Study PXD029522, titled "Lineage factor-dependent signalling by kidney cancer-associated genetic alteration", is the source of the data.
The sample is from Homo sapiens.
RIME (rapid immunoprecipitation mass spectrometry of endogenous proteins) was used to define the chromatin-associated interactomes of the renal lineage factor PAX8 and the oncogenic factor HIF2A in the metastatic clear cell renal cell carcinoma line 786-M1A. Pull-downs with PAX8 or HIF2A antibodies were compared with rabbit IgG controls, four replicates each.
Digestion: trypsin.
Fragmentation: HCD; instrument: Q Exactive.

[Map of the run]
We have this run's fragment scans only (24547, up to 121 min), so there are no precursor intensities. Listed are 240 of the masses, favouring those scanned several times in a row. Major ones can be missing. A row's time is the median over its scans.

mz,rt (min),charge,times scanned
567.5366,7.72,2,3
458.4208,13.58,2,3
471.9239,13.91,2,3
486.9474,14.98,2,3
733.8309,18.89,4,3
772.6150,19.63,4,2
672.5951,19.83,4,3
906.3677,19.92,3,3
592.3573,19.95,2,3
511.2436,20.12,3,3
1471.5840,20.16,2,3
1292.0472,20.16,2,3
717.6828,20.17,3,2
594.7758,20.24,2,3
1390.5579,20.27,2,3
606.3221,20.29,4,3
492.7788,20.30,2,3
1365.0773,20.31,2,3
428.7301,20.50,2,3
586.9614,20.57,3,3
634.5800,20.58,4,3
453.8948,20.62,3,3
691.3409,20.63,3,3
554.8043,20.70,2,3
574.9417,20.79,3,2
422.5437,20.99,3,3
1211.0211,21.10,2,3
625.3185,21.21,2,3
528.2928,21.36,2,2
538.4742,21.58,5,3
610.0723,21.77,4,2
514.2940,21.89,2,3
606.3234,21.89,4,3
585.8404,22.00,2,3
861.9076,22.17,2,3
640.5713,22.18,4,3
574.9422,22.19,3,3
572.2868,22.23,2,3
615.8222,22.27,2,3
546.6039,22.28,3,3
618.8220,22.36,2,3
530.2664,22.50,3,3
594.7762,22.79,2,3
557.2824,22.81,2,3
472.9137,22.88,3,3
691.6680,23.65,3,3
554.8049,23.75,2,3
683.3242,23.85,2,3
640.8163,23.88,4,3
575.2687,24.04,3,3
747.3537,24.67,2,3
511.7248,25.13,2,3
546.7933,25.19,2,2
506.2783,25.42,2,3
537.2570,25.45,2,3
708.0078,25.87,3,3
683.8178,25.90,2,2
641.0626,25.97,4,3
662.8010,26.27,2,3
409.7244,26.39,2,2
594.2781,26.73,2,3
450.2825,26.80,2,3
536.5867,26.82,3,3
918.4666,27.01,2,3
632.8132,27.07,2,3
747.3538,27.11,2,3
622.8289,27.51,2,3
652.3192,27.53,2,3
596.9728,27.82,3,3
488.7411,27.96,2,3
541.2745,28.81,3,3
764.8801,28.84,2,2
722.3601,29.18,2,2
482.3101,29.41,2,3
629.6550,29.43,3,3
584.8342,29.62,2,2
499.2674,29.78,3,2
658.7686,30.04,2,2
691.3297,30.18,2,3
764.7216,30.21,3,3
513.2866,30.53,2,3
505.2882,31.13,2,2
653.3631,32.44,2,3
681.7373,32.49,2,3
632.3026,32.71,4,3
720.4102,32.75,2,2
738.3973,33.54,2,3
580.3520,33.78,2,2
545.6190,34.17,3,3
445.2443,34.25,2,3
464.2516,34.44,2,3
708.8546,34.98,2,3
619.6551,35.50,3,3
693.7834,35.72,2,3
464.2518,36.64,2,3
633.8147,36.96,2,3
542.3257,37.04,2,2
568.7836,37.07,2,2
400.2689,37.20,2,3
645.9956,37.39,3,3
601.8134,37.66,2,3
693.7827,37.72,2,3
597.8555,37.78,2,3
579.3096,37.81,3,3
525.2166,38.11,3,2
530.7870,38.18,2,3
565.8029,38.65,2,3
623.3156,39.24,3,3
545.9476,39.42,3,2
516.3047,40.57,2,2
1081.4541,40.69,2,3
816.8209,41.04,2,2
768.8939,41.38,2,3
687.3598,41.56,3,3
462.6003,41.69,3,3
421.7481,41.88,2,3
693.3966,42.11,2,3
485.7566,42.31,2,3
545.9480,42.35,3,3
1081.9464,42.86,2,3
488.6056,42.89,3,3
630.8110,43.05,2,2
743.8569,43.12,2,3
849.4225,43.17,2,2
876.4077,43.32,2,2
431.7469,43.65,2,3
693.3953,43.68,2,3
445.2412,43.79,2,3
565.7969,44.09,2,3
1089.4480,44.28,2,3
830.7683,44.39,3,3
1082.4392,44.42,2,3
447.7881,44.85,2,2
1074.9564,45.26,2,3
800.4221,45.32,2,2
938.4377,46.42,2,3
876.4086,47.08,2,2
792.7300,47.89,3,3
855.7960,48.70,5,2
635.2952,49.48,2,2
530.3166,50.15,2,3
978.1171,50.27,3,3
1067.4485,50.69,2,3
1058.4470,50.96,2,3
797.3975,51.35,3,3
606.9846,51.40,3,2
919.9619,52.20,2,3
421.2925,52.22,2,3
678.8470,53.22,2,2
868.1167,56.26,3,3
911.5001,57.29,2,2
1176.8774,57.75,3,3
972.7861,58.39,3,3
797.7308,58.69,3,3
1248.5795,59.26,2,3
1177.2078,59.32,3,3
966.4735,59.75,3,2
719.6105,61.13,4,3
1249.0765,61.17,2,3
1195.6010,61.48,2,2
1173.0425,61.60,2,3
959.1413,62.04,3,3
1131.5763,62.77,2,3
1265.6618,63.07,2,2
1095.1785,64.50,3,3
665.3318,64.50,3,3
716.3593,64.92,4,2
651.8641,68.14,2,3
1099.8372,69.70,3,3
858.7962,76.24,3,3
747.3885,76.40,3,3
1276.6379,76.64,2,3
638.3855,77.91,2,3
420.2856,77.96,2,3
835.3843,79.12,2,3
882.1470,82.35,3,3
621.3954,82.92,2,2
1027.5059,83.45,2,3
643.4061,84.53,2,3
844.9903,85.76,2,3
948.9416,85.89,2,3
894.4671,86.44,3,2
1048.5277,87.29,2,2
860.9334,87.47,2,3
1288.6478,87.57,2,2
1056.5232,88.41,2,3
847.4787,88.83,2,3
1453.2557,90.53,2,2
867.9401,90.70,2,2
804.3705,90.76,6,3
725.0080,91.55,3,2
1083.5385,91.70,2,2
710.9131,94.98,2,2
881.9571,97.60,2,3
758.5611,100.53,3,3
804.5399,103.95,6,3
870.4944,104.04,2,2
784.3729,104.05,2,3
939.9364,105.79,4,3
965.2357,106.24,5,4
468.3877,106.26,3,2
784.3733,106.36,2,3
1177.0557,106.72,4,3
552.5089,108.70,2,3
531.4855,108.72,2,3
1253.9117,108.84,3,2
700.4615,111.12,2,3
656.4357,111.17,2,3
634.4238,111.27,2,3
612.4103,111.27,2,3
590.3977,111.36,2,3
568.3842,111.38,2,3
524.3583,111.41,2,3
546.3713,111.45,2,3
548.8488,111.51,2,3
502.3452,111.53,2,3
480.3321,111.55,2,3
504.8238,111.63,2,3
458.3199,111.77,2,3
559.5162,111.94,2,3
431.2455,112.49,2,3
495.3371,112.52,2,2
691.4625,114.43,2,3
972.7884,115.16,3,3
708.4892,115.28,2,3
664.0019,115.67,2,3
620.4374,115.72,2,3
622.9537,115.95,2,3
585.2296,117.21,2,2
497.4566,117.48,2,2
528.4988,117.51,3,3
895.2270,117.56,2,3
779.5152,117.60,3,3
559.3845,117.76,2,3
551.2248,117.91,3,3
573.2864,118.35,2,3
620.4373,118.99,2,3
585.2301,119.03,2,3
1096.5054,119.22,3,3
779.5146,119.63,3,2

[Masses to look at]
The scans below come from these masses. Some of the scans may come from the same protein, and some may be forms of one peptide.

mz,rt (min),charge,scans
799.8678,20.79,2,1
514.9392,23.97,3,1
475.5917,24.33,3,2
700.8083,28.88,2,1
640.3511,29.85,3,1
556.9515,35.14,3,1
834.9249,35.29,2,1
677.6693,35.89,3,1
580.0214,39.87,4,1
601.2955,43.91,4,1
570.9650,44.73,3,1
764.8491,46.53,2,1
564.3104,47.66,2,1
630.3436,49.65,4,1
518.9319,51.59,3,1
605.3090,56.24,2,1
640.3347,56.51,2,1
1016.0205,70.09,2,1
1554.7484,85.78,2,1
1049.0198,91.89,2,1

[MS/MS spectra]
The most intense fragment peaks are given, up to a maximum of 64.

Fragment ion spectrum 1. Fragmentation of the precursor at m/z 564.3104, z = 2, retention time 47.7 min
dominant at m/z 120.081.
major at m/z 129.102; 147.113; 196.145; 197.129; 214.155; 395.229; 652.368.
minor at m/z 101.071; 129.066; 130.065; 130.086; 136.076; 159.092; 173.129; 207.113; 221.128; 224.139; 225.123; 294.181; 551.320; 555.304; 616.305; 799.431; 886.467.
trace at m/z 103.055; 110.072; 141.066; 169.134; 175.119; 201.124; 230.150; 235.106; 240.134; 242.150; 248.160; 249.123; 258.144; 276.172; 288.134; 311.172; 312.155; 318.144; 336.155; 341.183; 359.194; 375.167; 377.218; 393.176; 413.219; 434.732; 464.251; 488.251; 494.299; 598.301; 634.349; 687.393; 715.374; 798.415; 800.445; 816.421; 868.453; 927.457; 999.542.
Peptide call: QLSFTGVTFK [near certain, 99%]
From: Protein strawberry notch homolog 1 (SBNO1, A3KN83)
Annotation: 101.07 -> a1, 120.08 -> immonium F, 129.10 -> y1-H2O, 130.09 -> y1-NH3, 147.11 -> y1, 173.13 -> internal LS-CO, 201.12 -> internal LS, 207.11 -> internal SF-CO, 214.16 -> a2, 221.13 -> internal FT-CO, 224.14 -> b2-H2O, 225.12 -> b2-NH3, 235.11 -> internal SF, 240.13 -> internal TGV-H2O, 242.15 -> b2, 249.12 -> internal FT, 258.14 -> internal TGV, 276.17 -> y2-H2O, 294.18 -> y2, 311.17 -> b3-H2O, 312.16 -> b3-NH3, 318.14 -> internal SFT-H2O, 336.16 -> internal SFT, 359.19 -> internal TGVT, 377.22 -> y3-H2O, 393.18 -> internal SFTG, 395.23 -> y3, 434.73 -> y8-H2O(2+), 494.30 -> y4, 551.32 -> y5, 555.30 -> p-H2O(2+), 616.31 -> b6-H2O, 652.37 -> y6, 715.37 -> b7-H2O, 799.43 -> y7, 816.42 -> b8-H2O, 868.45 -> y8-H2O, 886.47 -> y8

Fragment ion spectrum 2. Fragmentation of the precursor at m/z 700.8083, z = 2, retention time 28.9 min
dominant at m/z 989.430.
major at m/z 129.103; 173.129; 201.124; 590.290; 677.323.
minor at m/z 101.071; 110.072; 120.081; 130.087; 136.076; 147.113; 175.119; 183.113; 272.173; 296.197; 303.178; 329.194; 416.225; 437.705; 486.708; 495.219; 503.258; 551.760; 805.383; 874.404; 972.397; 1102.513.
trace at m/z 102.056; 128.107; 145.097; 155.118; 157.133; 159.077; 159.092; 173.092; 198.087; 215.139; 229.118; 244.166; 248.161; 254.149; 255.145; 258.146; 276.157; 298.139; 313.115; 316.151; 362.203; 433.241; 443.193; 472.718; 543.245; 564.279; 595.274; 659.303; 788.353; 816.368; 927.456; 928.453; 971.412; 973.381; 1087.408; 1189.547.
Peptide call: LSIDS(ph)QSSSSGPR [near certain, 99%]
From: Paired box protein Pax-8 (PAX8, Q06710)
Annotation: 101.07 -> immonium Q, 173.13 -> a2, 175.12 -> y1, 183.11 -> b2-H2O, 201.12 -> b2, 229.12 -> internal ID, 255.15 -> y2-NH3, 272.17 -> y2, 296.20 -> b3-H2O, 298.14 -> internal SID-H2O, 316.15 -> internal SID, 329.19 -> y3, 416.23 -> y4, 437.71 -> y9-H3PO4(2+), 495.22 -> y10-H3PO4(2+), 503.26 -> y5, 551.76 -> y11-H3PO4(2+), 590.29 -> y6, 595.27 -> y12-H3PO4(2+), 677.32 -> y7, 788.35 -> y8-NH3, 805.38 -> y8, 874.40 -> y9-H3PO4, 989.43 -> y10-H3PO4, 1087.41 -> y10, 1102.51 -> y11-H3PO4, 1189.55 -> y12-H3PO4

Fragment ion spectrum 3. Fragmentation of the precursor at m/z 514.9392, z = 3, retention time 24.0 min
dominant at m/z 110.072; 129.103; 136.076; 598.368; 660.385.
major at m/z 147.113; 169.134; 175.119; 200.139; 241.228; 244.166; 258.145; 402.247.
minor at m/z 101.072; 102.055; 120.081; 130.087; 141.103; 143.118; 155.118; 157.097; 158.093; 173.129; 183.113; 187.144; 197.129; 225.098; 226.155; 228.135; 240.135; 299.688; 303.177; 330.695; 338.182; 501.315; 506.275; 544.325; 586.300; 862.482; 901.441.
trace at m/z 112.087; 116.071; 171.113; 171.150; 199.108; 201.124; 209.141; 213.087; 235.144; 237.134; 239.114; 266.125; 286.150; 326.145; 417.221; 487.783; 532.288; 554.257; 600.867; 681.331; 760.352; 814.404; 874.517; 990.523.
Peptide call: NLSTHQTYPVVAGR [near certain, 99%]
From: a variant or close relative of Paired box protein Pax-8 (PAX8, Q06710)
Annotation: 101.07 -> immonium Q, 110.07 -> immonium H, 112.09 -> immonium R-NH3, 136.08 -> immonium Y, 158.09 -> y1-NH3, 175.12 -> y1, 200.14 -> a2, 228.14 -> b2, 286.15 -> y3-NH3, 299.69 -> y6(2+), 303.18 -> y3, 326.15 -> internal STH, 402.25 -> y4, 501.32 -> y5, 598.37 -> y6, 681.33 -> b6, 862.48 -> y8

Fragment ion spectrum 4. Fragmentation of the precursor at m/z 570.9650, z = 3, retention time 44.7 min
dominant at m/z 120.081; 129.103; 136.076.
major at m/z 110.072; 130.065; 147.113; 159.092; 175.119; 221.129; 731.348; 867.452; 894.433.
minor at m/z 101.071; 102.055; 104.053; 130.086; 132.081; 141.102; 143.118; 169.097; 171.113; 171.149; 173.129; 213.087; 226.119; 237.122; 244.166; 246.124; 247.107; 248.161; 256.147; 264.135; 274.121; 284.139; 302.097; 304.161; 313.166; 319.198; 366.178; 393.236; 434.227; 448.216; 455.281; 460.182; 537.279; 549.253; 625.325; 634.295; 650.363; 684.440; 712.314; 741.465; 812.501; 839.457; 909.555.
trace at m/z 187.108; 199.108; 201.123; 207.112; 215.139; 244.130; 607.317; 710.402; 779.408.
Peptide call: RVHMTLELPWSADR [near certain, 99%]
From: Protein strawberry notch homolog 1 (SBNO1, A3KN83) (or a close relative)
Annotation: 102.06 -> immonium E, 104.05 -> immonium M, 110.07 -> immonium H, 120.08 -> b2-NH3(2+), 159.09 -> immonium W, 175.12 -> y1, 304.16 -> b5-H2O(2+), 313.17 -> b5(2+), 366.18 -> y6(2+), 393.24 -> b3, 434.23 -> b7(2+), 448.22 -> y4, 460.18 -> internal WSAD, 607.32 -> b5-H2O, 625.33 -> b5, 634.30 -> y5, 731.35 -> y6, 839.46 -> a7, 867.45 -> b7

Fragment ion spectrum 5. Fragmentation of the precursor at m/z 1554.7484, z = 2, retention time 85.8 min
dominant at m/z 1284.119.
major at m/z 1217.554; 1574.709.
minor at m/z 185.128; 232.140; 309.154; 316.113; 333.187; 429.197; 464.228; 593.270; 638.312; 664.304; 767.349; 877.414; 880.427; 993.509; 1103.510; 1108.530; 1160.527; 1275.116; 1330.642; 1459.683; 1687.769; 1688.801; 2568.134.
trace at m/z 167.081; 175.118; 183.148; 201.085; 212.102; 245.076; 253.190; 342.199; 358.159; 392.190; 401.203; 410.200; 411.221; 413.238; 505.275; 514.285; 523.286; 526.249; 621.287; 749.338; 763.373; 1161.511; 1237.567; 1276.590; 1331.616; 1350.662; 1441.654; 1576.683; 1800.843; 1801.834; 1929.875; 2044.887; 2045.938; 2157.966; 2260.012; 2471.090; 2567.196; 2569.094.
Peptide call: LAEDLPPNTLDELIDELGGPENVAEMTGR [very likely, 90%]
From: Protein strawberry notch homolog 1 (SBNO1, A3KN83)
Annotation: 175.12 -> y1, 185.13 -> b2, 201.09 -> internal AE, 212.10 -> internal PN, 232.14 -> y2, 245.08 -> internal ED, 309.15 -> internal PPN, 316.11 -> internal AED, 333.19 -> y3, 342.20 -> internal LID, 358.16 -> internal EDL, 401.20 -> a4, 410.20 -> internal PPNT, 429.20 -> b4, 464.23 -> y4, 523.29 -> internal PPNTL, 593.27 -> y5, 638.31 -> internal PPNTLD, 664.30 -> y6, 763.37 -> y7, 877.41 -> y8, 1103.51 -> y10, 1160.53 -> y11, 1217.55 -> y12, 1275.12 -> y24-H2O(2+), 1284.12 -> y24(2+), 1330.64 -> y13, 1441.65 -> y14-H2O, 1459.68 -> y14, 1574.71 -> y15, 1687.77 -> y16, 2567.20 -> y24

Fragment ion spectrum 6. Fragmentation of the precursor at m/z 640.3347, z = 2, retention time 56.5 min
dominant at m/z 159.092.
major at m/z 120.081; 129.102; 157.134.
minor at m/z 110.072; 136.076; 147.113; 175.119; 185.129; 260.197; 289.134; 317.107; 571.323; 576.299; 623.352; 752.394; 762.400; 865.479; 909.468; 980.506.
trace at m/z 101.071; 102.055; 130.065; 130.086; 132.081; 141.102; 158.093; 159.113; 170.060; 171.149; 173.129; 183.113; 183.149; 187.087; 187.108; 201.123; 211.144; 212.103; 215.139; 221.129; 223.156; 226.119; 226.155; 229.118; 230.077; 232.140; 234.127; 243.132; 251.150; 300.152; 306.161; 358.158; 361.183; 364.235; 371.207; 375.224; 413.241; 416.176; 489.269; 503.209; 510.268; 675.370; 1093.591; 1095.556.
Peptide call: ALWFSVSNDLK [very likely, 90%]
From: Protein strawberry notch homolog 1 (SBNO1, A3KN83) (or a close relative)
Annotation: 120.08 -> immonium F, 129.10 -> y1-H2O, 130.09 -> y1-NH3, 147.11 -> y1, 157.13 -> a2, 159.09 -> immonium W, 159.11 -> internal SV-CO, 185.13 -> b2, 187.11 -> internal SV, 201.12 -> internal DL-CO, 229.12 -> internal DL, 230.08 -> internal ND, 260.20 -> y2, 317.11 -> internal SND, 371.21 -> b3, 375.22 -> y3, 416.18 -> internal VSND, 489.27 -> y4, 576.30 -> y5, 675.37 -> y6, 762.40 -> y7, 909.47 -> y8, 1095.56 -> y9
Probably co-isolated: LALDIEIATYR, 2+, precursor 639.36. Ions: 175.12 -> y1, 413.24 -> b4, 510.27 -> y4, 623.35 -> y5, 752.39 -> y6, 865.48 -> y7, 980.51 -> y8, 1093.59 -> y9

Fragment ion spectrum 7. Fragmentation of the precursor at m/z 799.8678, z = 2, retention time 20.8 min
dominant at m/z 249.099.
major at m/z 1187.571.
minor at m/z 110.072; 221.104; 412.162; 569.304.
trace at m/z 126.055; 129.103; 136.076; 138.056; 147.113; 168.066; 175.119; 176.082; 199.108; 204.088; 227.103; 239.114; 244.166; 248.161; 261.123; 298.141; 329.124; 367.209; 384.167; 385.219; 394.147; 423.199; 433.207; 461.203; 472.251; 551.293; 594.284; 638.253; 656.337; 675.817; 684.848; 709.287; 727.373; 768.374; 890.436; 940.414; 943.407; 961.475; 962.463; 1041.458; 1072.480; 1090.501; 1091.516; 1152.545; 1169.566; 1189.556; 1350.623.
Peptide call: (pyro)-QHYPEAYASPSHTK [near certain, 99%]
From: Paired box protein Pax-8 (PAX8, Q06710)
Annotation: 110.07 -> immonium H, 129.10 -> y1-H2O, 136.08 -> immonium Y, 147.11 -> y1, 199.11 -> internal PE-CO, 221.10 -> a2, 227.10 -> internal PE, 239.11 -> internal HT, 248.16 -> y2, 249.10 -> b2, 261.12 -> internal YP, 298.14 -> internal PEA, 367.21 -> y3-H2O, 384.17 -> a3, 385.22 -> y3, 394.15 -> b3-H2O, 412.16 -> b3, 423.20 -> internal PSHT, 461.20 -> internal YPEA, 472.25 -> y4, 551.29 -> y5-H2O, 569.30 -> y5, 594.28 -> y11(2+), 638.25 -> b5, 656.34 -> y6, 675.82 -> y12(2+), 709.29 -> b6, 727.37 -> y7, 890.44 -> y8, 943.41 -> b8, 961.48 -> y9, 1090.50 -> y10, 1169.57 -> y11-H2O, 1187.57 -> y11, 1350.62 -> y12

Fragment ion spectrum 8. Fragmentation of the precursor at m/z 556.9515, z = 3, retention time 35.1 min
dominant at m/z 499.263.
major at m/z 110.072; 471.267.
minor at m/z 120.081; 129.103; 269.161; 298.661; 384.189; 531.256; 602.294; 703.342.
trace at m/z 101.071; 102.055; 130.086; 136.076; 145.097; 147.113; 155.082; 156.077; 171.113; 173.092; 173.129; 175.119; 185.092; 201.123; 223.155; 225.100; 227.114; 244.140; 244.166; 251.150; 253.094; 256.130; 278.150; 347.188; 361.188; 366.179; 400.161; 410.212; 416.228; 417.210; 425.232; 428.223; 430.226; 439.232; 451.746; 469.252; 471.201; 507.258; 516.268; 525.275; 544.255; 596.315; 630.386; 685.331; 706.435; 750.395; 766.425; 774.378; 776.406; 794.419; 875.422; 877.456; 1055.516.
Peptide call: SRPSAPPTTATAFDHL [near certain, 99%]
From: Paired box protein Pax-8 (PAX8, Q06710)
Annotation: 110.07 -> immonium H, 120.08 -> immonium F, 145.10 -> internal TA-CO, 155.08 -> internal TA-H2O, 173.09 -> internal TA, 185.09 -> internal PS, 225.10 -> internal DH-CO, 227.11 -> b2-NH3, 244.14 -> b2, 251.15 -> y2-H2O, 253.09 -> internal DH, 256.13 -> internal PSA, 269.16 -> y2, 298.66 -> b6(2+), 347.19 -> b7(2+), 366.18 -> y3-H2O, 384.19 -> y3, 400.16 -> internal FDH, 410.21 -> b4-H2O, 428.22 -> b4, 439.23 -> b9-H2O(2+), 471.20 -> internal AFDH, 471.27 -> a5, 499.26 -> b5, 525.28 -> b11-H2O(2+), 531.26 -> y4, 596.32 -> b6, 602.29 -> y5, 685.33 -> y6-H2O, 703.34 -> y6, 766.43 -> a8, 774.38 -> y7, 776.41 -> b8-H2O, 794.42 -> b8, 875.42 -> y8, 877.46 -> b9-H2O, 1055.52 -> y10-H2O

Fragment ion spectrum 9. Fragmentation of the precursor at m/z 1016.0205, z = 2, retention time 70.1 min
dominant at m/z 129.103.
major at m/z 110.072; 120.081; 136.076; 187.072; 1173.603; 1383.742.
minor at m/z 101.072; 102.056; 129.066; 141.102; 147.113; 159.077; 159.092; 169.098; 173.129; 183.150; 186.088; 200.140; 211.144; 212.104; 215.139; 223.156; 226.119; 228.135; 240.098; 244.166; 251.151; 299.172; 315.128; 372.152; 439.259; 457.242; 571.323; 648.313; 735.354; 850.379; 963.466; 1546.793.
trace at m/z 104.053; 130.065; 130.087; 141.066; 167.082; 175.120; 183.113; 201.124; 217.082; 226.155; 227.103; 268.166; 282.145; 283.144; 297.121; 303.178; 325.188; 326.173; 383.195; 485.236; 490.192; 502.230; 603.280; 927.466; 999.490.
Peptide call: GEQGLYPLPLLN(deam)STLDDGK [near certain, 99%]
From: Paired box protein Pax-8 (PAX8, Q06710)
Annotation: 101.07 -> immonium Q, 102.06 -> immonium E, 129.10 -> y1-H2O, 130.09 -> y1-NH3, 136.08 -> immonium Y, 147.11 -> y1, 159.08 -> a2, 187.07 -> b2, 297.12 -> b3-H2O, 299.17 -> internal QGL, 315.13 -> b3, 372.15 -> b4, 439.26 -> internal PLLN(deam), 457.24 -> a5, 485.24 -> b5, 735.35 -> y7, 850.38 -> y8, 963.47 -> y9, 1173.60 -> y11, 1546.79 -> y14

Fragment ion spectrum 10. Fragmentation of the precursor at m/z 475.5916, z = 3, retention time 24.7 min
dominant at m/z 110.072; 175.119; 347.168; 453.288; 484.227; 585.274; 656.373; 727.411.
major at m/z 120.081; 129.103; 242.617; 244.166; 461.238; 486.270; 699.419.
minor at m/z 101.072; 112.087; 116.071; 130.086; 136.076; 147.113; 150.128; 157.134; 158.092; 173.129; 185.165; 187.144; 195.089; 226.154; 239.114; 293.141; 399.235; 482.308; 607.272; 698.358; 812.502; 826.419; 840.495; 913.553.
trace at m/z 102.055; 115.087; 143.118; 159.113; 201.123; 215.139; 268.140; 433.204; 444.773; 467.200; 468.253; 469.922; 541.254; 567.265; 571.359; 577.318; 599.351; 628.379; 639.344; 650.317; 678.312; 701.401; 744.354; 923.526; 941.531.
Peptide call: RLESLGALTHGDR [near certain, 99%]
From: Protein strawberry notch homolog 1 (SBNO1, A3KN83) (or a close relative)
Annotation: 102.06 -> immonium E, 110.07 -> immonium H, 112.09 -> immonium R-NH3, 158.09 -> y1-NH3, 173.13 -> internal SL-CO, 175.12 -> y1, 187.14 -> internal LT-CO, 195.09 -> internal HG, 201.12 -> internal SL, 215.14 -> internal LT, 239.11 -> internal TH, 242.62 -> y4(2+), 293.14 -> y5(2+), 347.17 -> y3, 399.24 -> b3, 467.20 -> y4-NH3, 468.25 -> b4-H2O, 484.23 -> y4, 486.27 -> b4, 567.27 -> y5-H2O, 571.36 -> a5, 585.27 -> y5, 599.35 -> b5, 628.38 -> a6, 639.34 -> b6-NH3, 656.37 -> b6, 698.36 -> y6, 699.42 -> a7, 727.41 -> b7, 812.50 -> a8, 826.42 -> y8, 840.50 -> b8, 923.53 -> b9-H2O

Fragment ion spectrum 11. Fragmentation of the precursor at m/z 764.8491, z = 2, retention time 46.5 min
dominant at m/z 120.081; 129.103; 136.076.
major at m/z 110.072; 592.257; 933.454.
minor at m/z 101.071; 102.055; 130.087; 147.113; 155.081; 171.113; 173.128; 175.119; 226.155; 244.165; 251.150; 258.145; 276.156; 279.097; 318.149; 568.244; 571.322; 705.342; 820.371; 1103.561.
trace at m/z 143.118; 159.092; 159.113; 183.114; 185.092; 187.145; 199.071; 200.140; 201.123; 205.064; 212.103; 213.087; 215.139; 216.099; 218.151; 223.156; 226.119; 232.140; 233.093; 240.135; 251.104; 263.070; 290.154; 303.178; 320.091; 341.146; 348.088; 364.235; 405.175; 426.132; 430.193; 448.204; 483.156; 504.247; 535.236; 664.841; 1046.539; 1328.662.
Peptide call: YDM(ox)GILDLGSGDEK [near certain, 99%]
From: Protein strawberry notch homolog 1 (SBNO1, A3KN83)
Annotation: 102.06 -> immonium E, 129.10 -> y1-H2O, 130.09 -> y1-NH3, 136.08 -> immonium Y, 147.11 -> y1, 251.10 -> a2, 258.15 -> y2-H2O, 276.16 -> y2, 279.10 -> b2, 318.15 -> internal M(ox)GI, 320.09 -> internal DM(ox)G, 426.13 -> b3, 430.19 -> y4-H2O, 448.20 -> y4, 483.16 -> b4, 535.24 -> y5, 592.26 -> y6, 705.34 -> y7, 820.37 -> y8, 933.45 -> y9, 1046.54 -> y10, 1103.56 -> y11

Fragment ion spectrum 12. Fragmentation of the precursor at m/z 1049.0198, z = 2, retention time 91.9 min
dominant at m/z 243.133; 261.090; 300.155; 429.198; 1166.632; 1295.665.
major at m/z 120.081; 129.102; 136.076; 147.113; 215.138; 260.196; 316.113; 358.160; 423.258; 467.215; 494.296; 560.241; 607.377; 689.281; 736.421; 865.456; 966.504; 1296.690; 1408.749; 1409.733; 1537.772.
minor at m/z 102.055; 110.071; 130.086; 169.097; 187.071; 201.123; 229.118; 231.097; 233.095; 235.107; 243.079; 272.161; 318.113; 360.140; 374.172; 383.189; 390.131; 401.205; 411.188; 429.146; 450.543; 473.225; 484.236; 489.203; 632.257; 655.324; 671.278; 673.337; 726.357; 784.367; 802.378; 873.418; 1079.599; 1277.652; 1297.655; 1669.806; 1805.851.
Peptide call: ADLEMQ(deam)IESLTEELAYLK [near certain, 99%]
From: Keratin, type I cytoskeletal 10 (KRT10, P13645) (or a close relative), a common contaminant
Annotation: 102.06 -> immonium E, 129.10 -> y1-H2O, 130.09 -> y1-NH3, 136.08 -> immonium Y, 147.11 -> y1, 187.07 -> b2, 201.12 -> internal SL, 215.14 -> internal LT, 229.12 -> internal DL, 231.10 -> internal TE, 233.10 -> internal EM-CO, 235.11 -> internal AY, 243.08 -> internal EM-H2O, 243.13 -> internal LE, 260.20 -> y2, 261.09 -> internal EM, 272.16 -> a3, 300.16 -> b3, 358.16 -> internal DLE, 360.14 -> internal TEE, 374.17 -> internal LEM, 390.13 -> internal EMQ(deam), 401.21 -> a4, 411.19 -> b4-H2O, 423.26 -> y3, 429.20 -> b4, 473.23 -> internal LTEE, 489.20 -> internal DLEM, 494.30 -> y4, 560.24 -> b5, 607.38 -> y5, 671.28 -> b6-H2O, 689.28 -> b6, 736.42 -> y6, 784.37 -> b7-H2O, 802.38 -> b7, 865.46 -> y7, 966.50 -> y8, 1079.60 -> y9, 1166.63 -> y10, 1277.65 -> y11-H2O, 1295.67 -> y11, 1408.75 -> y12, 1537.77 -> y13

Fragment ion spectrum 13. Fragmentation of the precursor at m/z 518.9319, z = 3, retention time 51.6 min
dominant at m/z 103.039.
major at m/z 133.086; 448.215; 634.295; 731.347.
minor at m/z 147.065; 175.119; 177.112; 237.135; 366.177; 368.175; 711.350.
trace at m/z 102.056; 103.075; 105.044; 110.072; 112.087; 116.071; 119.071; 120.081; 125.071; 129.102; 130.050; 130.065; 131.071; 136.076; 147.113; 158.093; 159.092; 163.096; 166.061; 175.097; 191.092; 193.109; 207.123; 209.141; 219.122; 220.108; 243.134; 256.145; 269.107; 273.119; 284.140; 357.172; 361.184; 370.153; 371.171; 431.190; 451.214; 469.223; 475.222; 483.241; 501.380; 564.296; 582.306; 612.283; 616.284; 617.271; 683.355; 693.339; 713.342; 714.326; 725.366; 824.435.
Against scan 4, this peptide measures about 156.10 Da lighter. Shared peaks include that scan's y1, y4, y5, y6 and y6(2+). Shifted by that mass: that scan's b3 to 237.14 (b2 here), b5 to 469.22 (b4 here), b7 to 711.35 (b6 here).
Peptide call: VHMTLELPWSADR [near certain, 99%]
From: Protein strawberry notch homolog 1 (SBNO1, A3KN83) (or a close relative)
Annotation: 102.06 -> immonium E, 110.07 -> immonium H, 112.09 -> immonium R-NH3, 119.07 -> b2(2+), 158.09 -> y1-NH3, 159.09 -> immonium W, 175.12 -> y1, 209.14 -> a2, 219.12 -> b2-H2O, 237.14 -> b2, 243.13 -> internal LE, 256.15 -> internal PW-CO, 269.11 -> internal HM, 273.12 -> y2-NH3, 284.14 -> internal PW, 357.17 -> y6-H2O(2+), 361.18 -> y3, 366.18 -> y6(2+), 368.18 -> b3, 370.15 -> internal HMT, 371.17 -> internal PWS, 431.19 -> y4-NH3, 448.22 -> y4, 451.21 -> b4-H2O, 469.22 -> b4, 475.22 -> internal MTLE, 483.24 -> internal HMTL, 564.30 -> b5-H2O, 582.31 -> b5, 616.28 -> y5-H2O, 617.27 -> y5-NH3, 634.30 -> y5, 683.36 -> a6, 693.34 -> b6-H2O, 711.35 -> b6, 713.34 -> y6-H2O, 714.33 -> y6-NH3, 731.35 -> y6, 824.44 -> b7

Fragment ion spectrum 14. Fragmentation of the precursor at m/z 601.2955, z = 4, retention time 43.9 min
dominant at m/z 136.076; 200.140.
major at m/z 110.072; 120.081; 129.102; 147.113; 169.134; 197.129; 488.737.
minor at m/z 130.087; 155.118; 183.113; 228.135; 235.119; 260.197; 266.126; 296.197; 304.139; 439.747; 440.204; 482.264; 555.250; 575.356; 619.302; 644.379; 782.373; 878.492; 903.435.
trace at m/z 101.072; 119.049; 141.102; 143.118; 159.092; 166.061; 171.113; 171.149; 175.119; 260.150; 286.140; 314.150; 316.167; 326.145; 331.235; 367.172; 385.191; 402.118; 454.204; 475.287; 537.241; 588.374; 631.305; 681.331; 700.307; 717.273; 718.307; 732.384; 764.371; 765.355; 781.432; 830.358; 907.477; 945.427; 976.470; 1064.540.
Peptide call: NLSTHQTYPVVADPHS(ph)PFAIK [near certain, 98%]
From: Paired box protein Pax-8 (PAX8, Q06710)
Annotation: 101.07 -> immonium Q, 110.07 -> immonium H, 120.08 -> immonium F, 129.10 -> y1-H2O, 130.09 -> y1-NH3, 136.08 -> immonium Y, 143.12 -> internal VA-CO, 147.11 -> y1, 169.13 -> internal PV-CO, 171.11 -> internal VA, 197.13 -> internal PV, 200.14 -> a2, 228.14 -> b2, 235.12 -> internal PH, 260.20 -> y2, 266.13 -> internal HQ, 286.14 -> internal VAD, 296.20 -> internal PVV, 316.17 -> internal PFA, 326.15 -> internal STH, 331.24 -> y3, 367.17 -> internal THQ, 402.12 -> internal PHS(ph), 439.75 -> y8-H3PO4(2+), 440.20 -> y7(2+), 454.20 -> internal STHQ, 482.26 -> internal PVVAD, 488.74 -> y8(2+), 537.24 -> y9-H2O(2+), 575.36 -> y5, 631.31 -> y11(2+), 644.38 -> y6-H3PO4, 681.33 -> b6, 717.27 -> internal PHS(ph)PFA, 764.37 -> b7-H2O, 765.36 -> b7-NH3, 781.43 -> y7-H3PO4, 782.37 -> b7, 878.49 -> y8-H3PO4, 976.47 -> y8, 1064.54 -> y10-H3PO4

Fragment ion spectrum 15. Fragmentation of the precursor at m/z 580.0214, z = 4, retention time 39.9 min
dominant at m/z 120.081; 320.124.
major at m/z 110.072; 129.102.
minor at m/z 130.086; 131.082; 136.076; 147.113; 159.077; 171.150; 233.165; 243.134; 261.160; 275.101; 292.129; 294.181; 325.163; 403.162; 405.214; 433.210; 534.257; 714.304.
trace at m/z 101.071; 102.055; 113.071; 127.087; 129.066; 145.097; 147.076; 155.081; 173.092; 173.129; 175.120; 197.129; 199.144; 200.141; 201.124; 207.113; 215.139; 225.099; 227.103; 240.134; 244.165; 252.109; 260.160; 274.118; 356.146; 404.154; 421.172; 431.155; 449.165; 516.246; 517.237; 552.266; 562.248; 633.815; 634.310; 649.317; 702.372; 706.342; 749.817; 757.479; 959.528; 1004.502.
Peptide call: ASFNHFDK(glut)DHGGALGPEEFK [long shot, 35%]
From: Alpha-actinin-4 (ACTN4, O43707), if the peptide is right
Annotation: 101.07 -> internal GA-CO, 102.06 -> immonium E, 110.07 -> immonium H, 120.08 -> immonium F, 127.09 -> internal GP-CO, 129.07 -> internal GA, 129.10 -> y1-H2O, 130.09 -> y1-NH3, 131.08 -> a2, 147.11 -> y1, 155.08 -> internal GP, 159.08 -> b2, 227.10 -> internal PE, 252.11 -> internal NH, 294.18 -> y2, 325.16 -> y5(2+), 356.15 -> internal PEE, 403.16 -> b4-NH3, 405.21 -> y3-H2O, 534.26 -> y4-H2O, 552.27 -> y4, 649.32 -> y5, 706.34 -> y6, 714.30 -> b12(2+), 749.82 -> b13(2+), 1004.50 -> y10

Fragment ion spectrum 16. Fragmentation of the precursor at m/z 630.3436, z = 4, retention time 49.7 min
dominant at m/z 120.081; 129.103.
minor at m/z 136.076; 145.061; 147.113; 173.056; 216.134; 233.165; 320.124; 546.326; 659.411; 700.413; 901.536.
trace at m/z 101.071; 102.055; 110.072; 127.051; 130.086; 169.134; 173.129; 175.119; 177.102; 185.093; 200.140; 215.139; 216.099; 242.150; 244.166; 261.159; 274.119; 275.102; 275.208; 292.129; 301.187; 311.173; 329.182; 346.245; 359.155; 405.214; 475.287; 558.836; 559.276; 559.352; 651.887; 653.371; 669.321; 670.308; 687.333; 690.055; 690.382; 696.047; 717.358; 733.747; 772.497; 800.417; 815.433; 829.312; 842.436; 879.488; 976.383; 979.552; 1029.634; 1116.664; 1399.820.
Peptide call: unidentified

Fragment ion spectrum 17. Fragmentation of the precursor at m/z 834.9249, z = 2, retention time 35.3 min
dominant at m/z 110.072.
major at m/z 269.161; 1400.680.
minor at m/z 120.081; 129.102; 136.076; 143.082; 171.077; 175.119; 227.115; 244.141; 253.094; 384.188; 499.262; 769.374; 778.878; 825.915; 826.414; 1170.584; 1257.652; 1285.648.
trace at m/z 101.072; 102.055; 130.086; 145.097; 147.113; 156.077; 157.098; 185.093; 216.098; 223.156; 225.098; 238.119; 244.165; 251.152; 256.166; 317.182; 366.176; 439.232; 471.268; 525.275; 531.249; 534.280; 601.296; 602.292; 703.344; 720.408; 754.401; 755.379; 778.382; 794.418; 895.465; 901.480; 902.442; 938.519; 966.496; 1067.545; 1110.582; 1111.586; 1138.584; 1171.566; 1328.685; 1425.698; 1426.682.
Same neutral mass as scan 8, in a different charge state and at about the same time. Recurring here: scan 8's b2, b5, b8, y2, y3, y4, y5 and y6.
Peptide call: SRPSAPPTTATAFDHL [near certain, 99%]
From: Paired box protein Pax-8 (PAX8, Q06710)
Annotation: 110.07 -> immonium H, 120.08 -> immonium F, 157.10 -> internal PS-CO, 185.09 -> internal PS, 225.10 -> internal DH-CO, 227.12 -> b2-NH3, 244.14 -> b2, 251.15 -> y2-H2O, 253.09 -> internal DH, 269.16 -> y2, 366.18 -> y3-H2O, 384.19 -> y3, 439.23 -> b9-H2O(2+), 471.27 -> a5, 499.26 -> b5, 525.28 -> b11-H2O(2+), 531.25 -> y4, 534.28 -> b11(2+), 602.29 -> y5, 703.34 -> y6, 769.37 -> b15(2+), 794.42 -> b8, 825.92 -> p-H2O(2+), 826.41 -> p-NH3(2+), 895.47 -> b9, 966.50 -> b10, 1067.55 -> b11, 1138.58 -> b12, 1170.58 -> y11, 1257.65 -> a13, 1285.65 -> b13, 1400.68 -> b14, 1425.70 -> y14

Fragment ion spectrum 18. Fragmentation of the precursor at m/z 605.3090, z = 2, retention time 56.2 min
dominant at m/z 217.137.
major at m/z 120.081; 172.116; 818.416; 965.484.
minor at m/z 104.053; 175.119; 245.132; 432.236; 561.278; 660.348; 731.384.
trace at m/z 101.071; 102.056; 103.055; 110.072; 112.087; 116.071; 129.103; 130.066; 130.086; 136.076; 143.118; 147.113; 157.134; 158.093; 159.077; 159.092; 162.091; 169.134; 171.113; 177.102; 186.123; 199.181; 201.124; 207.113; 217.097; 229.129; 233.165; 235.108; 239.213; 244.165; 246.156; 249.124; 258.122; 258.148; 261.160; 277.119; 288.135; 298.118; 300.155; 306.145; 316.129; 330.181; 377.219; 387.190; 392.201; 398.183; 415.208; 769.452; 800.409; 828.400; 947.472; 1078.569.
Peptide call: MLFSAVEWAR [near certain, 99%]
From: COUP transcription factor 2 (NR2F2, P24468)
Annotation: 102.06 -> immonium E, 104.05 -> immonium M, 112.09 -> immonium R-NH3, 120.08 -> immonium F, 143.12 -> internal AV-CO, 158.09 -> y1-NH3, 159.08 -> internal SA, 159.09 -> immonium W, 171.11 -> internal AV, 175.12 -> y1, 207.11 -> internal FS-CO, 217.10 -> internal FS-H2O, 217.14 -> a2, 229.13 -> y2-NH3, 233.17 -> internal LF-CO, 235.11 -> internal FS, 245.13 -> b2, 246.16 -> y2, 258.12 -> internal WA, 258.15 -> internal SAV, 261.16 -> internal LF, 288.14 -> internal EW-CO, 298.12 -> internal EW-H2O, 300.16 -> internal AVE, 306.15 -> internal FSA, 316.13 -> internal EW, 387.19 -> internal SAVE, 392.20 -> b3, 415.21 -> y3-NH3, 432.24 -> y3, 561.28 -> y4, 660.35 -> y5, 731.38 -> y6, 800.41 -> y7-H2O, 818.42 -> y7, 947.47 -> y8-H2O, 965.48 -> y8, 1078.57 -> y9

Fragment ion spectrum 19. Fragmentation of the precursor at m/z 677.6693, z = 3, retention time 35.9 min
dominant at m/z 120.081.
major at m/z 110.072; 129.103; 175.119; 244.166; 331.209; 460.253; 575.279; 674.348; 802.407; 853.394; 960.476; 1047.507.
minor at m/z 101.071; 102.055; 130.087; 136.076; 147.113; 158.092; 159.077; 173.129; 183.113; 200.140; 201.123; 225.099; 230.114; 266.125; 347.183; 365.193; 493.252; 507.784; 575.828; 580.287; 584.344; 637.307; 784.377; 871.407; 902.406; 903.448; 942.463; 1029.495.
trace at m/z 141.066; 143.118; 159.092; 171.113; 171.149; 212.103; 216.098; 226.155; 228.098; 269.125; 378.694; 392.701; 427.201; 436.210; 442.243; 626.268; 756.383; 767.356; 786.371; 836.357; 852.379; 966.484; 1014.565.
Peptide call: NLHQSGFSLSGTQVDEGVR [near certain, 99%]
From: Isoform LCRMP-4 of Dihydropyrimidinase-related protein 3 (DPYSL3, Q14195-2) (or a close relative)
Annotation: 101.07 -> immonium Q, 102.06 -> immonium E, 110.07 -> immonium H, 120.08 -> immonium F, 141.07 -> internal GT-H2O, 158.09 -> y1-NH3, 159.08 -> internal GT, 173.13 -> internal SL-CO, 175.12 -> y1, 183.11 -> internal SL-H2O, 200.14 -> a2, 201.12 -> internal SL, 212.10 -> internal TQ-H2O, 216.10 -> internal QS, 230.11 -> internal TQ, 266.13 -> internal HQ, 331.21 -> y3, 347.18 -> b3-H2O, 365.19 -> b3, 392.70 -> y7-H2O(2+), 427.20 -> b8-H2O(2+), 436.21 -> b8(2+), 442.24 -> y4-H2O, 460.25 -> y4, 493.25 -> b4, 575.28 -> y5, 580.29 -> b5, 637.31 -> b6, 674.35 -> y6, 756.38 -> a7, 784.38 -> b7, 786.37 -> b15(2+), 802.41 -> y7, 853.39 -> b8-H2O, 871.41 -> b8, 903.45 -> y8, 942.46 -> y9-H2O, 960.48 -> y9, 966.48 -> b9-H2O, 1029.50 -> y10-H2O, 1047.51 -> y10

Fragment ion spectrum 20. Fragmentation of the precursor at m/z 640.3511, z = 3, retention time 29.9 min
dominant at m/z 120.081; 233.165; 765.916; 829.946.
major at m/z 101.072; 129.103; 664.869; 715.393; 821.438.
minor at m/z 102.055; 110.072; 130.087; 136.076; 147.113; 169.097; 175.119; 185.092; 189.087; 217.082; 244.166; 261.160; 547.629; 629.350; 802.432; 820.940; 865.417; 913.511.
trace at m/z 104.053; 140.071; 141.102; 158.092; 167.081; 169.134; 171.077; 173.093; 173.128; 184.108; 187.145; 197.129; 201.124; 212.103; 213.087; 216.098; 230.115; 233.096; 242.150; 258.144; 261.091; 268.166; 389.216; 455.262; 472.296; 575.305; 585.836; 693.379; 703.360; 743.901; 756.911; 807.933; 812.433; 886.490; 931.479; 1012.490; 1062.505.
Peptide call: FIQTTASTRPSVSAPTVR [near certain, 99%]
From: Protein strawberry notch homolog 1 (SBNO1, A3KN83)
Annotation: 101.07 -> immonium Q, 120.08 -> immonium F, 141.10 -> internal AP-CO, 158.09 -> y1-NH3, 167.08 -> internal PS-H2O, 169.10 -> internal AP, 171.08 -> internal ST-H2O, 173.09 -> internal TA, 173.13 -> internal TV-CO, 175.12 -> y1, 185.09 -> internal PS, 189.09 -> internal ST, 201.12 -> internal TV, 212.10 -> internal QT-H2O, 230.12 -> internal QT, 233.17 -> a2, 242.15 -> internal IQ, 258.14 -> internal VSA, 261.16 -> b2, 389.22 -> b3, 455.26 -> y4-NH3, 585.84 -> y11(2+), 629.35 -> y12(2+), 664.87 -> y13(2+), 715.39 -> y14(2+), 756.91 -> y15-H2O(2+), 765.92 -> y15(2+), 820.94 -> y16-H2O(2+), 821.44 -> y16-NH3(2+), 829.95 -> y16(2+), 886.49 -> y17(2+), 913.51 -> y9

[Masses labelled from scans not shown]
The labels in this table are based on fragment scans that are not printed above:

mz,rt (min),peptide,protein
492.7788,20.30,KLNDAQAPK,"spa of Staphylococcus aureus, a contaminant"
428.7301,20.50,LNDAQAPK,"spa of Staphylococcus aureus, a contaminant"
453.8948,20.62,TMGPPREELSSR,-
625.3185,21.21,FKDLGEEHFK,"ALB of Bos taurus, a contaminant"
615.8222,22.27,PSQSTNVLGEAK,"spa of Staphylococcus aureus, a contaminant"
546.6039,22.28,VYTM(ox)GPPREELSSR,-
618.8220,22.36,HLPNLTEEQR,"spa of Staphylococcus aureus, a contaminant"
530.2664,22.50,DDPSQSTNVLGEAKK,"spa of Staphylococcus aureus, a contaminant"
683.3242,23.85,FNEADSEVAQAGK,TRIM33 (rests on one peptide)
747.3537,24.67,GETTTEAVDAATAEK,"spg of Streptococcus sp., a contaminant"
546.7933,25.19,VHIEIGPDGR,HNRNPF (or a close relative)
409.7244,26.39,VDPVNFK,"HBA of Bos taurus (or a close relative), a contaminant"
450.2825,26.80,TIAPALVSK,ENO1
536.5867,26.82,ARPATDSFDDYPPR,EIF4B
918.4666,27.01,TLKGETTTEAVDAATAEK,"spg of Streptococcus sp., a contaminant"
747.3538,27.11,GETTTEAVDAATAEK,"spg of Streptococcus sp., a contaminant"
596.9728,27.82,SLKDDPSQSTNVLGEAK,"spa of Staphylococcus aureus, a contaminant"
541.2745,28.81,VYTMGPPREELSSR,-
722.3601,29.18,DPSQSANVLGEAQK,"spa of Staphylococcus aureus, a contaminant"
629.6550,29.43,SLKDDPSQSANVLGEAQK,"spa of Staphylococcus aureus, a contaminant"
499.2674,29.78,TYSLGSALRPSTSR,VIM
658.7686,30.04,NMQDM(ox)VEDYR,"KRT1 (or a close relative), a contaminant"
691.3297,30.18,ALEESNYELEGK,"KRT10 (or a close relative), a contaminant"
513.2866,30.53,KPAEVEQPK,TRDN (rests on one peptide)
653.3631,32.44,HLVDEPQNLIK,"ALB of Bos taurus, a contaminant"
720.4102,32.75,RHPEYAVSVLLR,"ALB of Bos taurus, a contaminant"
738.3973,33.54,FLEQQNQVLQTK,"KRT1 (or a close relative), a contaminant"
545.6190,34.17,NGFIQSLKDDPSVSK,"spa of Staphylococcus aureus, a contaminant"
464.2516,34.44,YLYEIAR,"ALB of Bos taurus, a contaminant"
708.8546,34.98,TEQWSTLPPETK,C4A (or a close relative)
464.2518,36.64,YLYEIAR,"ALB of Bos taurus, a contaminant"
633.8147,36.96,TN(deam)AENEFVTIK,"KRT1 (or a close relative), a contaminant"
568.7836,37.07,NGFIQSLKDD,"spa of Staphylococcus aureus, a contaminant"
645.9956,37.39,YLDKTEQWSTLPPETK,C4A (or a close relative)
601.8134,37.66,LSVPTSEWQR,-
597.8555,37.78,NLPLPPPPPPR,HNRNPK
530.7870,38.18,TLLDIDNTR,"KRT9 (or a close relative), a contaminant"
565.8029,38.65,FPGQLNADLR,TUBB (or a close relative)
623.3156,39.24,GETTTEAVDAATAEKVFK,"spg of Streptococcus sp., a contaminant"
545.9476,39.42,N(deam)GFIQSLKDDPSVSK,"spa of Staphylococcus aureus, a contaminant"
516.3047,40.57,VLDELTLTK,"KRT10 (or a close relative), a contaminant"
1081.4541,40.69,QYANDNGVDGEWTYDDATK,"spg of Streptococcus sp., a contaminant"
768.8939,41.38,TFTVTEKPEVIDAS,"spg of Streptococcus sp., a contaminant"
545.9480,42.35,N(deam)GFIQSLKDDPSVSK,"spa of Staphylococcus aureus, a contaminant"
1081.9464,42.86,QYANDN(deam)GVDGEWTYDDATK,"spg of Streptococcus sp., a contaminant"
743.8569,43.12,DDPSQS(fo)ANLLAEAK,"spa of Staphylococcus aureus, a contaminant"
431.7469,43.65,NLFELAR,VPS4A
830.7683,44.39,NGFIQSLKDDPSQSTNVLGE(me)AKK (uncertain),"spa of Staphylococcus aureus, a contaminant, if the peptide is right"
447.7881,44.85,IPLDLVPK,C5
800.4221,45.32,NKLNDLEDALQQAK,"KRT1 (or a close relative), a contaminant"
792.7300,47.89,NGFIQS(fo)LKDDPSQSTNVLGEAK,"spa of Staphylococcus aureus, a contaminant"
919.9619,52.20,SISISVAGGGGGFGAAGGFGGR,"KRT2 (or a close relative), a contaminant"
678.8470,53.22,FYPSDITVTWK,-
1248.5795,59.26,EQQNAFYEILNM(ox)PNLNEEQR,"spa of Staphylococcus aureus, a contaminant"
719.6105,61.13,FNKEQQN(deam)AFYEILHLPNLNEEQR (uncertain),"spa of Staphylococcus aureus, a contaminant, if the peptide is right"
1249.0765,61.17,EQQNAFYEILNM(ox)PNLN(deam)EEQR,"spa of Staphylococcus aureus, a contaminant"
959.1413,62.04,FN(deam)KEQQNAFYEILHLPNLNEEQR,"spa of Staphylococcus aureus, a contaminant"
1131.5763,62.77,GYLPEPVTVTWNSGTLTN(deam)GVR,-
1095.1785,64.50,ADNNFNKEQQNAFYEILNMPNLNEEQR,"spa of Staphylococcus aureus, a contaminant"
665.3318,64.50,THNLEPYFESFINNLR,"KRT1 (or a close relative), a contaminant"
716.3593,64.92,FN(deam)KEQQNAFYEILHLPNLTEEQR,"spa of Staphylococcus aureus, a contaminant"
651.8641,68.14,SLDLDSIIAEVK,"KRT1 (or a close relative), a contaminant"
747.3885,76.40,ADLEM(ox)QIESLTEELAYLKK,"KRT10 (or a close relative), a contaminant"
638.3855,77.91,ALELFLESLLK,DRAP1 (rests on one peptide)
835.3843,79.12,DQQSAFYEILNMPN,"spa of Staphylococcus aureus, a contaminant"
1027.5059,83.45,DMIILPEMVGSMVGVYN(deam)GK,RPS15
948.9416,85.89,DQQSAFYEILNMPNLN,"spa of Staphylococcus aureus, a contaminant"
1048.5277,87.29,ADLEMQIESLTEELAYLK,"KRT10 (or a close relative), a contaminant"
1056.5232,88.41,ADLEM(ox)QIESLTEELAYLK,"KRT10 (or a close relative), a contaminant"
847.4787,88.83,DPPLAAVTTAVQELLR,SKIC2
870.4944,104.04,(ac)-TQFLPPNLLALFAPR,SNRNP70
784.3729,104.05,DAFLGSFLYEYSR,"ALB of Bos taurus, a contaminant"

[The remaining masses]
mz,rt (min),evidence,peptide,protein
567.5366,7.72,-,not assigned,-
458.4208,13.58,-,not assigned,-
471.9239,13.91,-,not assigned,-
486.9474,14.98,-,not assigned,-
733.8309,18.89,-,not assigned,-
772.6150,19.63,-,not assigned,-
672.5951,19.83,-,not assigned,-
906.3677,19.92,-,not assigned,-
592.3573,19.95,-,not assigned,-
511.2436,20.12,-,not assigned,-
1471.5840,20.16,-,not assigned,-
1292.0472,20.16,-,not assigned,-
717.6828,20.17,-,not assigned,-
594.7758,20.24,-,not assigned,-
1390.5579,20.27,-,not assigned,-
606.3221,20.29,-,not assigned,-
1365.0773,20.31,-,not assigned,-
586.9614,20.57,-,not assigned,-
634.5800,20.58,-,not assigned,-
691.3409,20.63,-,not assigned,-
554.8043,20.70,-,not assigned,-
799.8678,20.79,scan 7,(pyro)-QHYPEAYASPSHTK,PAX8
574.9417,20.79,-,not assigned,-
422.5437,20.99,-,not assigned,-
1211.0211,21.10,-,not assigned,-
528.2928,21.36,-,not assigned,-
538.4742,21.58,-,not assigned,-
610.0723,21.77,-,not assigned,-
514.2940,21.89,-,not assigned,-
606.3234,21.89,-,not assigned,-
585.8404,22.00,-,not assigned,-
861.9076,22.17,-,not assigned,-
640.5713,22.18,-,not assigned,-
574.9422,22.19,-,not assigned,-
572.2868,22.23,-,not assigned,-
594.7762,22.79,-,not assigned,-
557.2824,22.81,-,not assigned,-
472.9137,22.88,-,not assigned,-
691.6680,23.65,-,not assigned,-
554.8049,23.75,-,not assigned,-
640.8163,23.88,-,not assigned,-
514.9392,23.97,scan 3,NLSTHQTYPVVAGR,a variant or close relative of PAX8
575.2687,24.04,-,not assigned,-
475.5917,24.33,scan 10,RLESLGALTHGDR,SBNO1 (or a close relative)
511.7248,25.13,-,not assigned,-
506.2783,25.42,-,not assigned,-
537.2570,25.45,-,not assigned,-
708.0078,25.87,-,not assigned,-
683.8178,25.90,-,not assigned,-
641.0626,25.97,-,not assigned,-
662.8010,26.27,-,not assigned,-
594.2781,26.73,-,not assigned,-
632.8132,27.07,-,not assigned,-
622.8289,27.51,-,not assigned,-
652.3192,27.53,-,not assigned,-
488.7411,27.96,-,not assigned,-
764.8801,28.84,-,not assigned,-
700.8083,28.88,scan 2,LSIDS(ph)QSSSSGPR,PAX8
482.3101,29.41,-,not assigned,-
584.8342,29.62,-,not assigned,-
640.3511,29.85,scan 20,FIQTTASTRPSVSAPTVR,SBNO1
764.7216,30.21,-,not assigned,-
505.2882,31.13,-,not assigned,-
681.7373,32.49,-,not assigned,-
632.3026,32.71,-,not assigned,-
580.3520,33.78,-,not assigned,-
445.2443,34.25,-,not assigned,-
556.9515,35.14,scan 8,SRPSAPPTTATAFDHL,PAX8
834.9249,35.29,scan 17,SRPSAPPTTATAFDHL,PAX8
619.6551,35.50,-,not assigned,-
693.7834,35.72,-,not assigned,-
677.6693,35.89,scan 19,NLHQSGFSLSGTQVDEGVR,DPYSL3 (or a close relative)
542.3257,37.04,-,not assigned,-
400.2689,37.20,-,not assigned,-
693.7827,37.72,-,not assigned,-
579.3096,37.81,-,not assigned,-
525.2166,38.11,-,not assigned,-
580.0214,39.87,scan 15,ASFNHFDK(glut)DHGGALGPEEFK (only a guess),"ACTN4, if the peptide is right"
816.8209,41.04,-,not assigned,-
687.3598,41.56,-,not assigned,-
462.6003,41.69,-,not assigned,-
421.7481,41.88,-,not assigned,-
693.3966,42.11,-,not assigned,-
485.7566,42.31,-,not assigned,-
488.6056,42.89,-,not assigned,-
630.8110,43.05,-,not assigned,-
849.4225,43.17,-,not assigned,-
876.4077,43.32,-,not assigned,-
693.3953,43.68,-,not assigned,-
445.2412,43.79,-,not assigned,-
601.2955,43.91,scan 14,NLSTHQTYPVVADPHS(ph)PFAIK,PAX8
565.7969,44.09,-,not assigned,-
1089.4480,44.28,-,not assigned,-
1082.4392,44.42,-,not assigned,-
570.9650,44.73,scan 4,RVHMTLELPWSADR,SBNO1 (or a close relative)
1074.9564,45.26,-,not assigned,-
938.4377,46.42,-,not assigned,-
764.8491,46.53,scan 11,YDM(ox)GILDLGSGDEK,SBNO1
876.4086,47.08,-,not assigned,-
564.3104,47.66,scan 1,QLSFTGVTFK,SBNO1
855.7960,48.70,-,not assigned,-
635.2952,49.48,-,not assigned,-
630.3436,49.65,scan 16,not assigned,-
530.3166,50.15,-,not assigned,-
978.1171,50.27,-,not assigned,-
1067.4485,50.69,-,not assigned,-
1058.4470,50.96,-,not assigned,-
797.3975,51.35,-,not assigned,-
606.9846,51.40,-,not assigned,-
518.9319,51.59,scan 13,VHMTLELPWSADR,SBNO1 (or a close relative)
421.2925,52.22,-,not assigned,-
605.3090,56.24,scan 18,MLFSAVEWAR,NR2F2
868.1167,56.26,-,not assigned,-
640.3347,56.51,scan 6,ALWFSVSNDLK,SBNO1 (or a close relative)
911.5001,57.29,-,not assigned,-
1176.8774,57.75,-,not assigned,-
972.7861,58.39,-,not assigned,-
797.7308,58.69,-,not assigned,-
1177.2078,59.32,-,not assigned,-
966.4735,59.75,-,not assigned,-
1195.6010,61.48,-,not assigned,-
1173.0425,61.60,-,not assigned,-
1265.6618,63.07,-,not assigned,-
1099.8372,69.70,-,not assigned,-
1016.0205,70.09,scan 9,GEQGLYPLPLLN(deam)STLDDGK,PAX8
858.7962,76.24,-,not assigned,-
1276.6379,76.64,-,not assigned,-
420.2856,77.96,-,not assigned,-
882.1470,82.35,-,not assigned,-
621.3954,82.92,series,"likely a PEG-type polymer or detergent, in a series with steps of C2H4O",-
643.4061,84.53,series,"likely a PEG-type polymer or detergent, in a series with steps of C2H4O",-
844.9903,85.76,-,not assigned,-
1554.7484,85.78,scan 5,LAEDLPPNTLDELIDELGGPENVAEMTGR,SBNO1
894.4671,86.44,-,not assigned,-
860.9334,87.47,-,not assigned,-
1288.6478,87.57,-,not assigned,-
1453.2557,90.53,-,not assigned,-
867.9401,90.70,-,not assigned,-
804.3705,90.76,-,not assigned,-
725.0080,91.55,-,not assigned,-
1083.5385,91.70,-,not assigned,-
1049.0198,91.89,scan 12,ADLEMQ(deam)IESLTEELAYLK,"KRT10 (or a close relative), a contaminant"
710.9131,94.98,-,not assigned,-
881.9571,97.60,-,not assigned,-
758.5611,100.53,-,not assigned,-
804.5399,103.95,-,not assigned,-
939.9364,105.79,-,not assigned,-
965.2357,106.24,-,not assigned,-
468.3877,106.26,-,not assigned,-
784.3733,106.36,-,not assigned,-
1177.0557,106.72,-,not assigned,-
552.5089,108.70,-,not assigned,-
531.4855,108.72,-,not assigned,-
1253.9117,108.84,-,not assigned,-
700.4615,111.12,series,"likely a PEG-type polymer or detergent, in a series with steps of C2H4O",-
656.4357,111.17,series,"likely a PEG-type polymer or detergent, in a series with steps of C2H4O",-
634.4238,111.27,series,"likely a PEG-type polymer or detergent, in a series with steps of C2H4O",-
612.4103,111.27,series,"likely a PEG-type polymer or detergent, in a series with steps of C2H4O",-
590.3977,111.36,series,"likely a PEG-type polymer or detergent, in a series with steps of C2H4O",-
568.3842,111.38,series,"likely a PEG-type polymer or detergent, in a series with steps of C2H4O",-
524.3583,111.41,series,"likely a PEG-type polymer or detergent, in a series with steps of C2H4O",-
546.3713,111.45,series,"likely a PEG-type polymer or detergent, in a series with steps of C2H4O",-
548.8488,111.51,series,"likely a PEG-type polymer or detergent, in a series with steps of C2H4O",-
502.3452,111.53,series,"likely a PEG-type polymer or detergent, in a series with steps of C2H4O",-
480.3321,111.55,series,"likely a PEG-type polymer or detergent, in a series with steps of C2H4O",-
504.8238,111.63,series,"likely a PEG-type polymer or detergent, in a series with steps of C2H4O",-
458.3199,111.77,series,"likely a PEG-type polymer or detergent, in a series with steps of C2H4O",-
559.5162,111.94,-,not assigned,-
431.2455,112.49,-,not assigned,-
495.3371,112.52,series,"likely a PEG-type polymer or detergent, in a series with steps of C2H4O",-
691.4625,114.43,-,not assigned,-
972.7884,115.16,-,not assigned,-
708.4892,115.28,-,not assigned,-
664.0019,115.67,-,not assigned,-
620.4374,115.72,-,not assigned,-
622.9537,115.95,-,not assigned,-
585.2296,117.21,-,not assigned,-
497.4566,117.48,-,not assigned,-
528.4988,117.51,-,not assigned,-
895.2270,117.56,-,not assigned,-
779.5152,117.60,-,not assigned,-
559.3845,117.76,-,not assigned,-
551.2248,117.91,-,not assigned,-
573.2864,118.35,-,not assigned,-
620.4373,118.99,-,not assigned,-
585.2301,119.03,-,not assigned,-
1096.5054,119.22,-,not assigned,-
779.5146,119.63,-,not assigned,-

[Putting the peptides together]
- Scans 1, 4, 5, 6, 10, 11, 13 and 20: 8 peptides of Protein strawberry notch homolog 1 (SBNO1, A3KN83). These scans cover residues 123-140, 346-356, 535-544, 865-893, 960-973, 1012-1024 and 1142-1155 of its 1393 residues. 4 of the peptides could also come from a close relative.
- Scans 2, 3, 7, 8, 9, 14 and 17: 6 peptides of Paired box protein Pax-8 (PAX8, Q06710) or of its close relatives.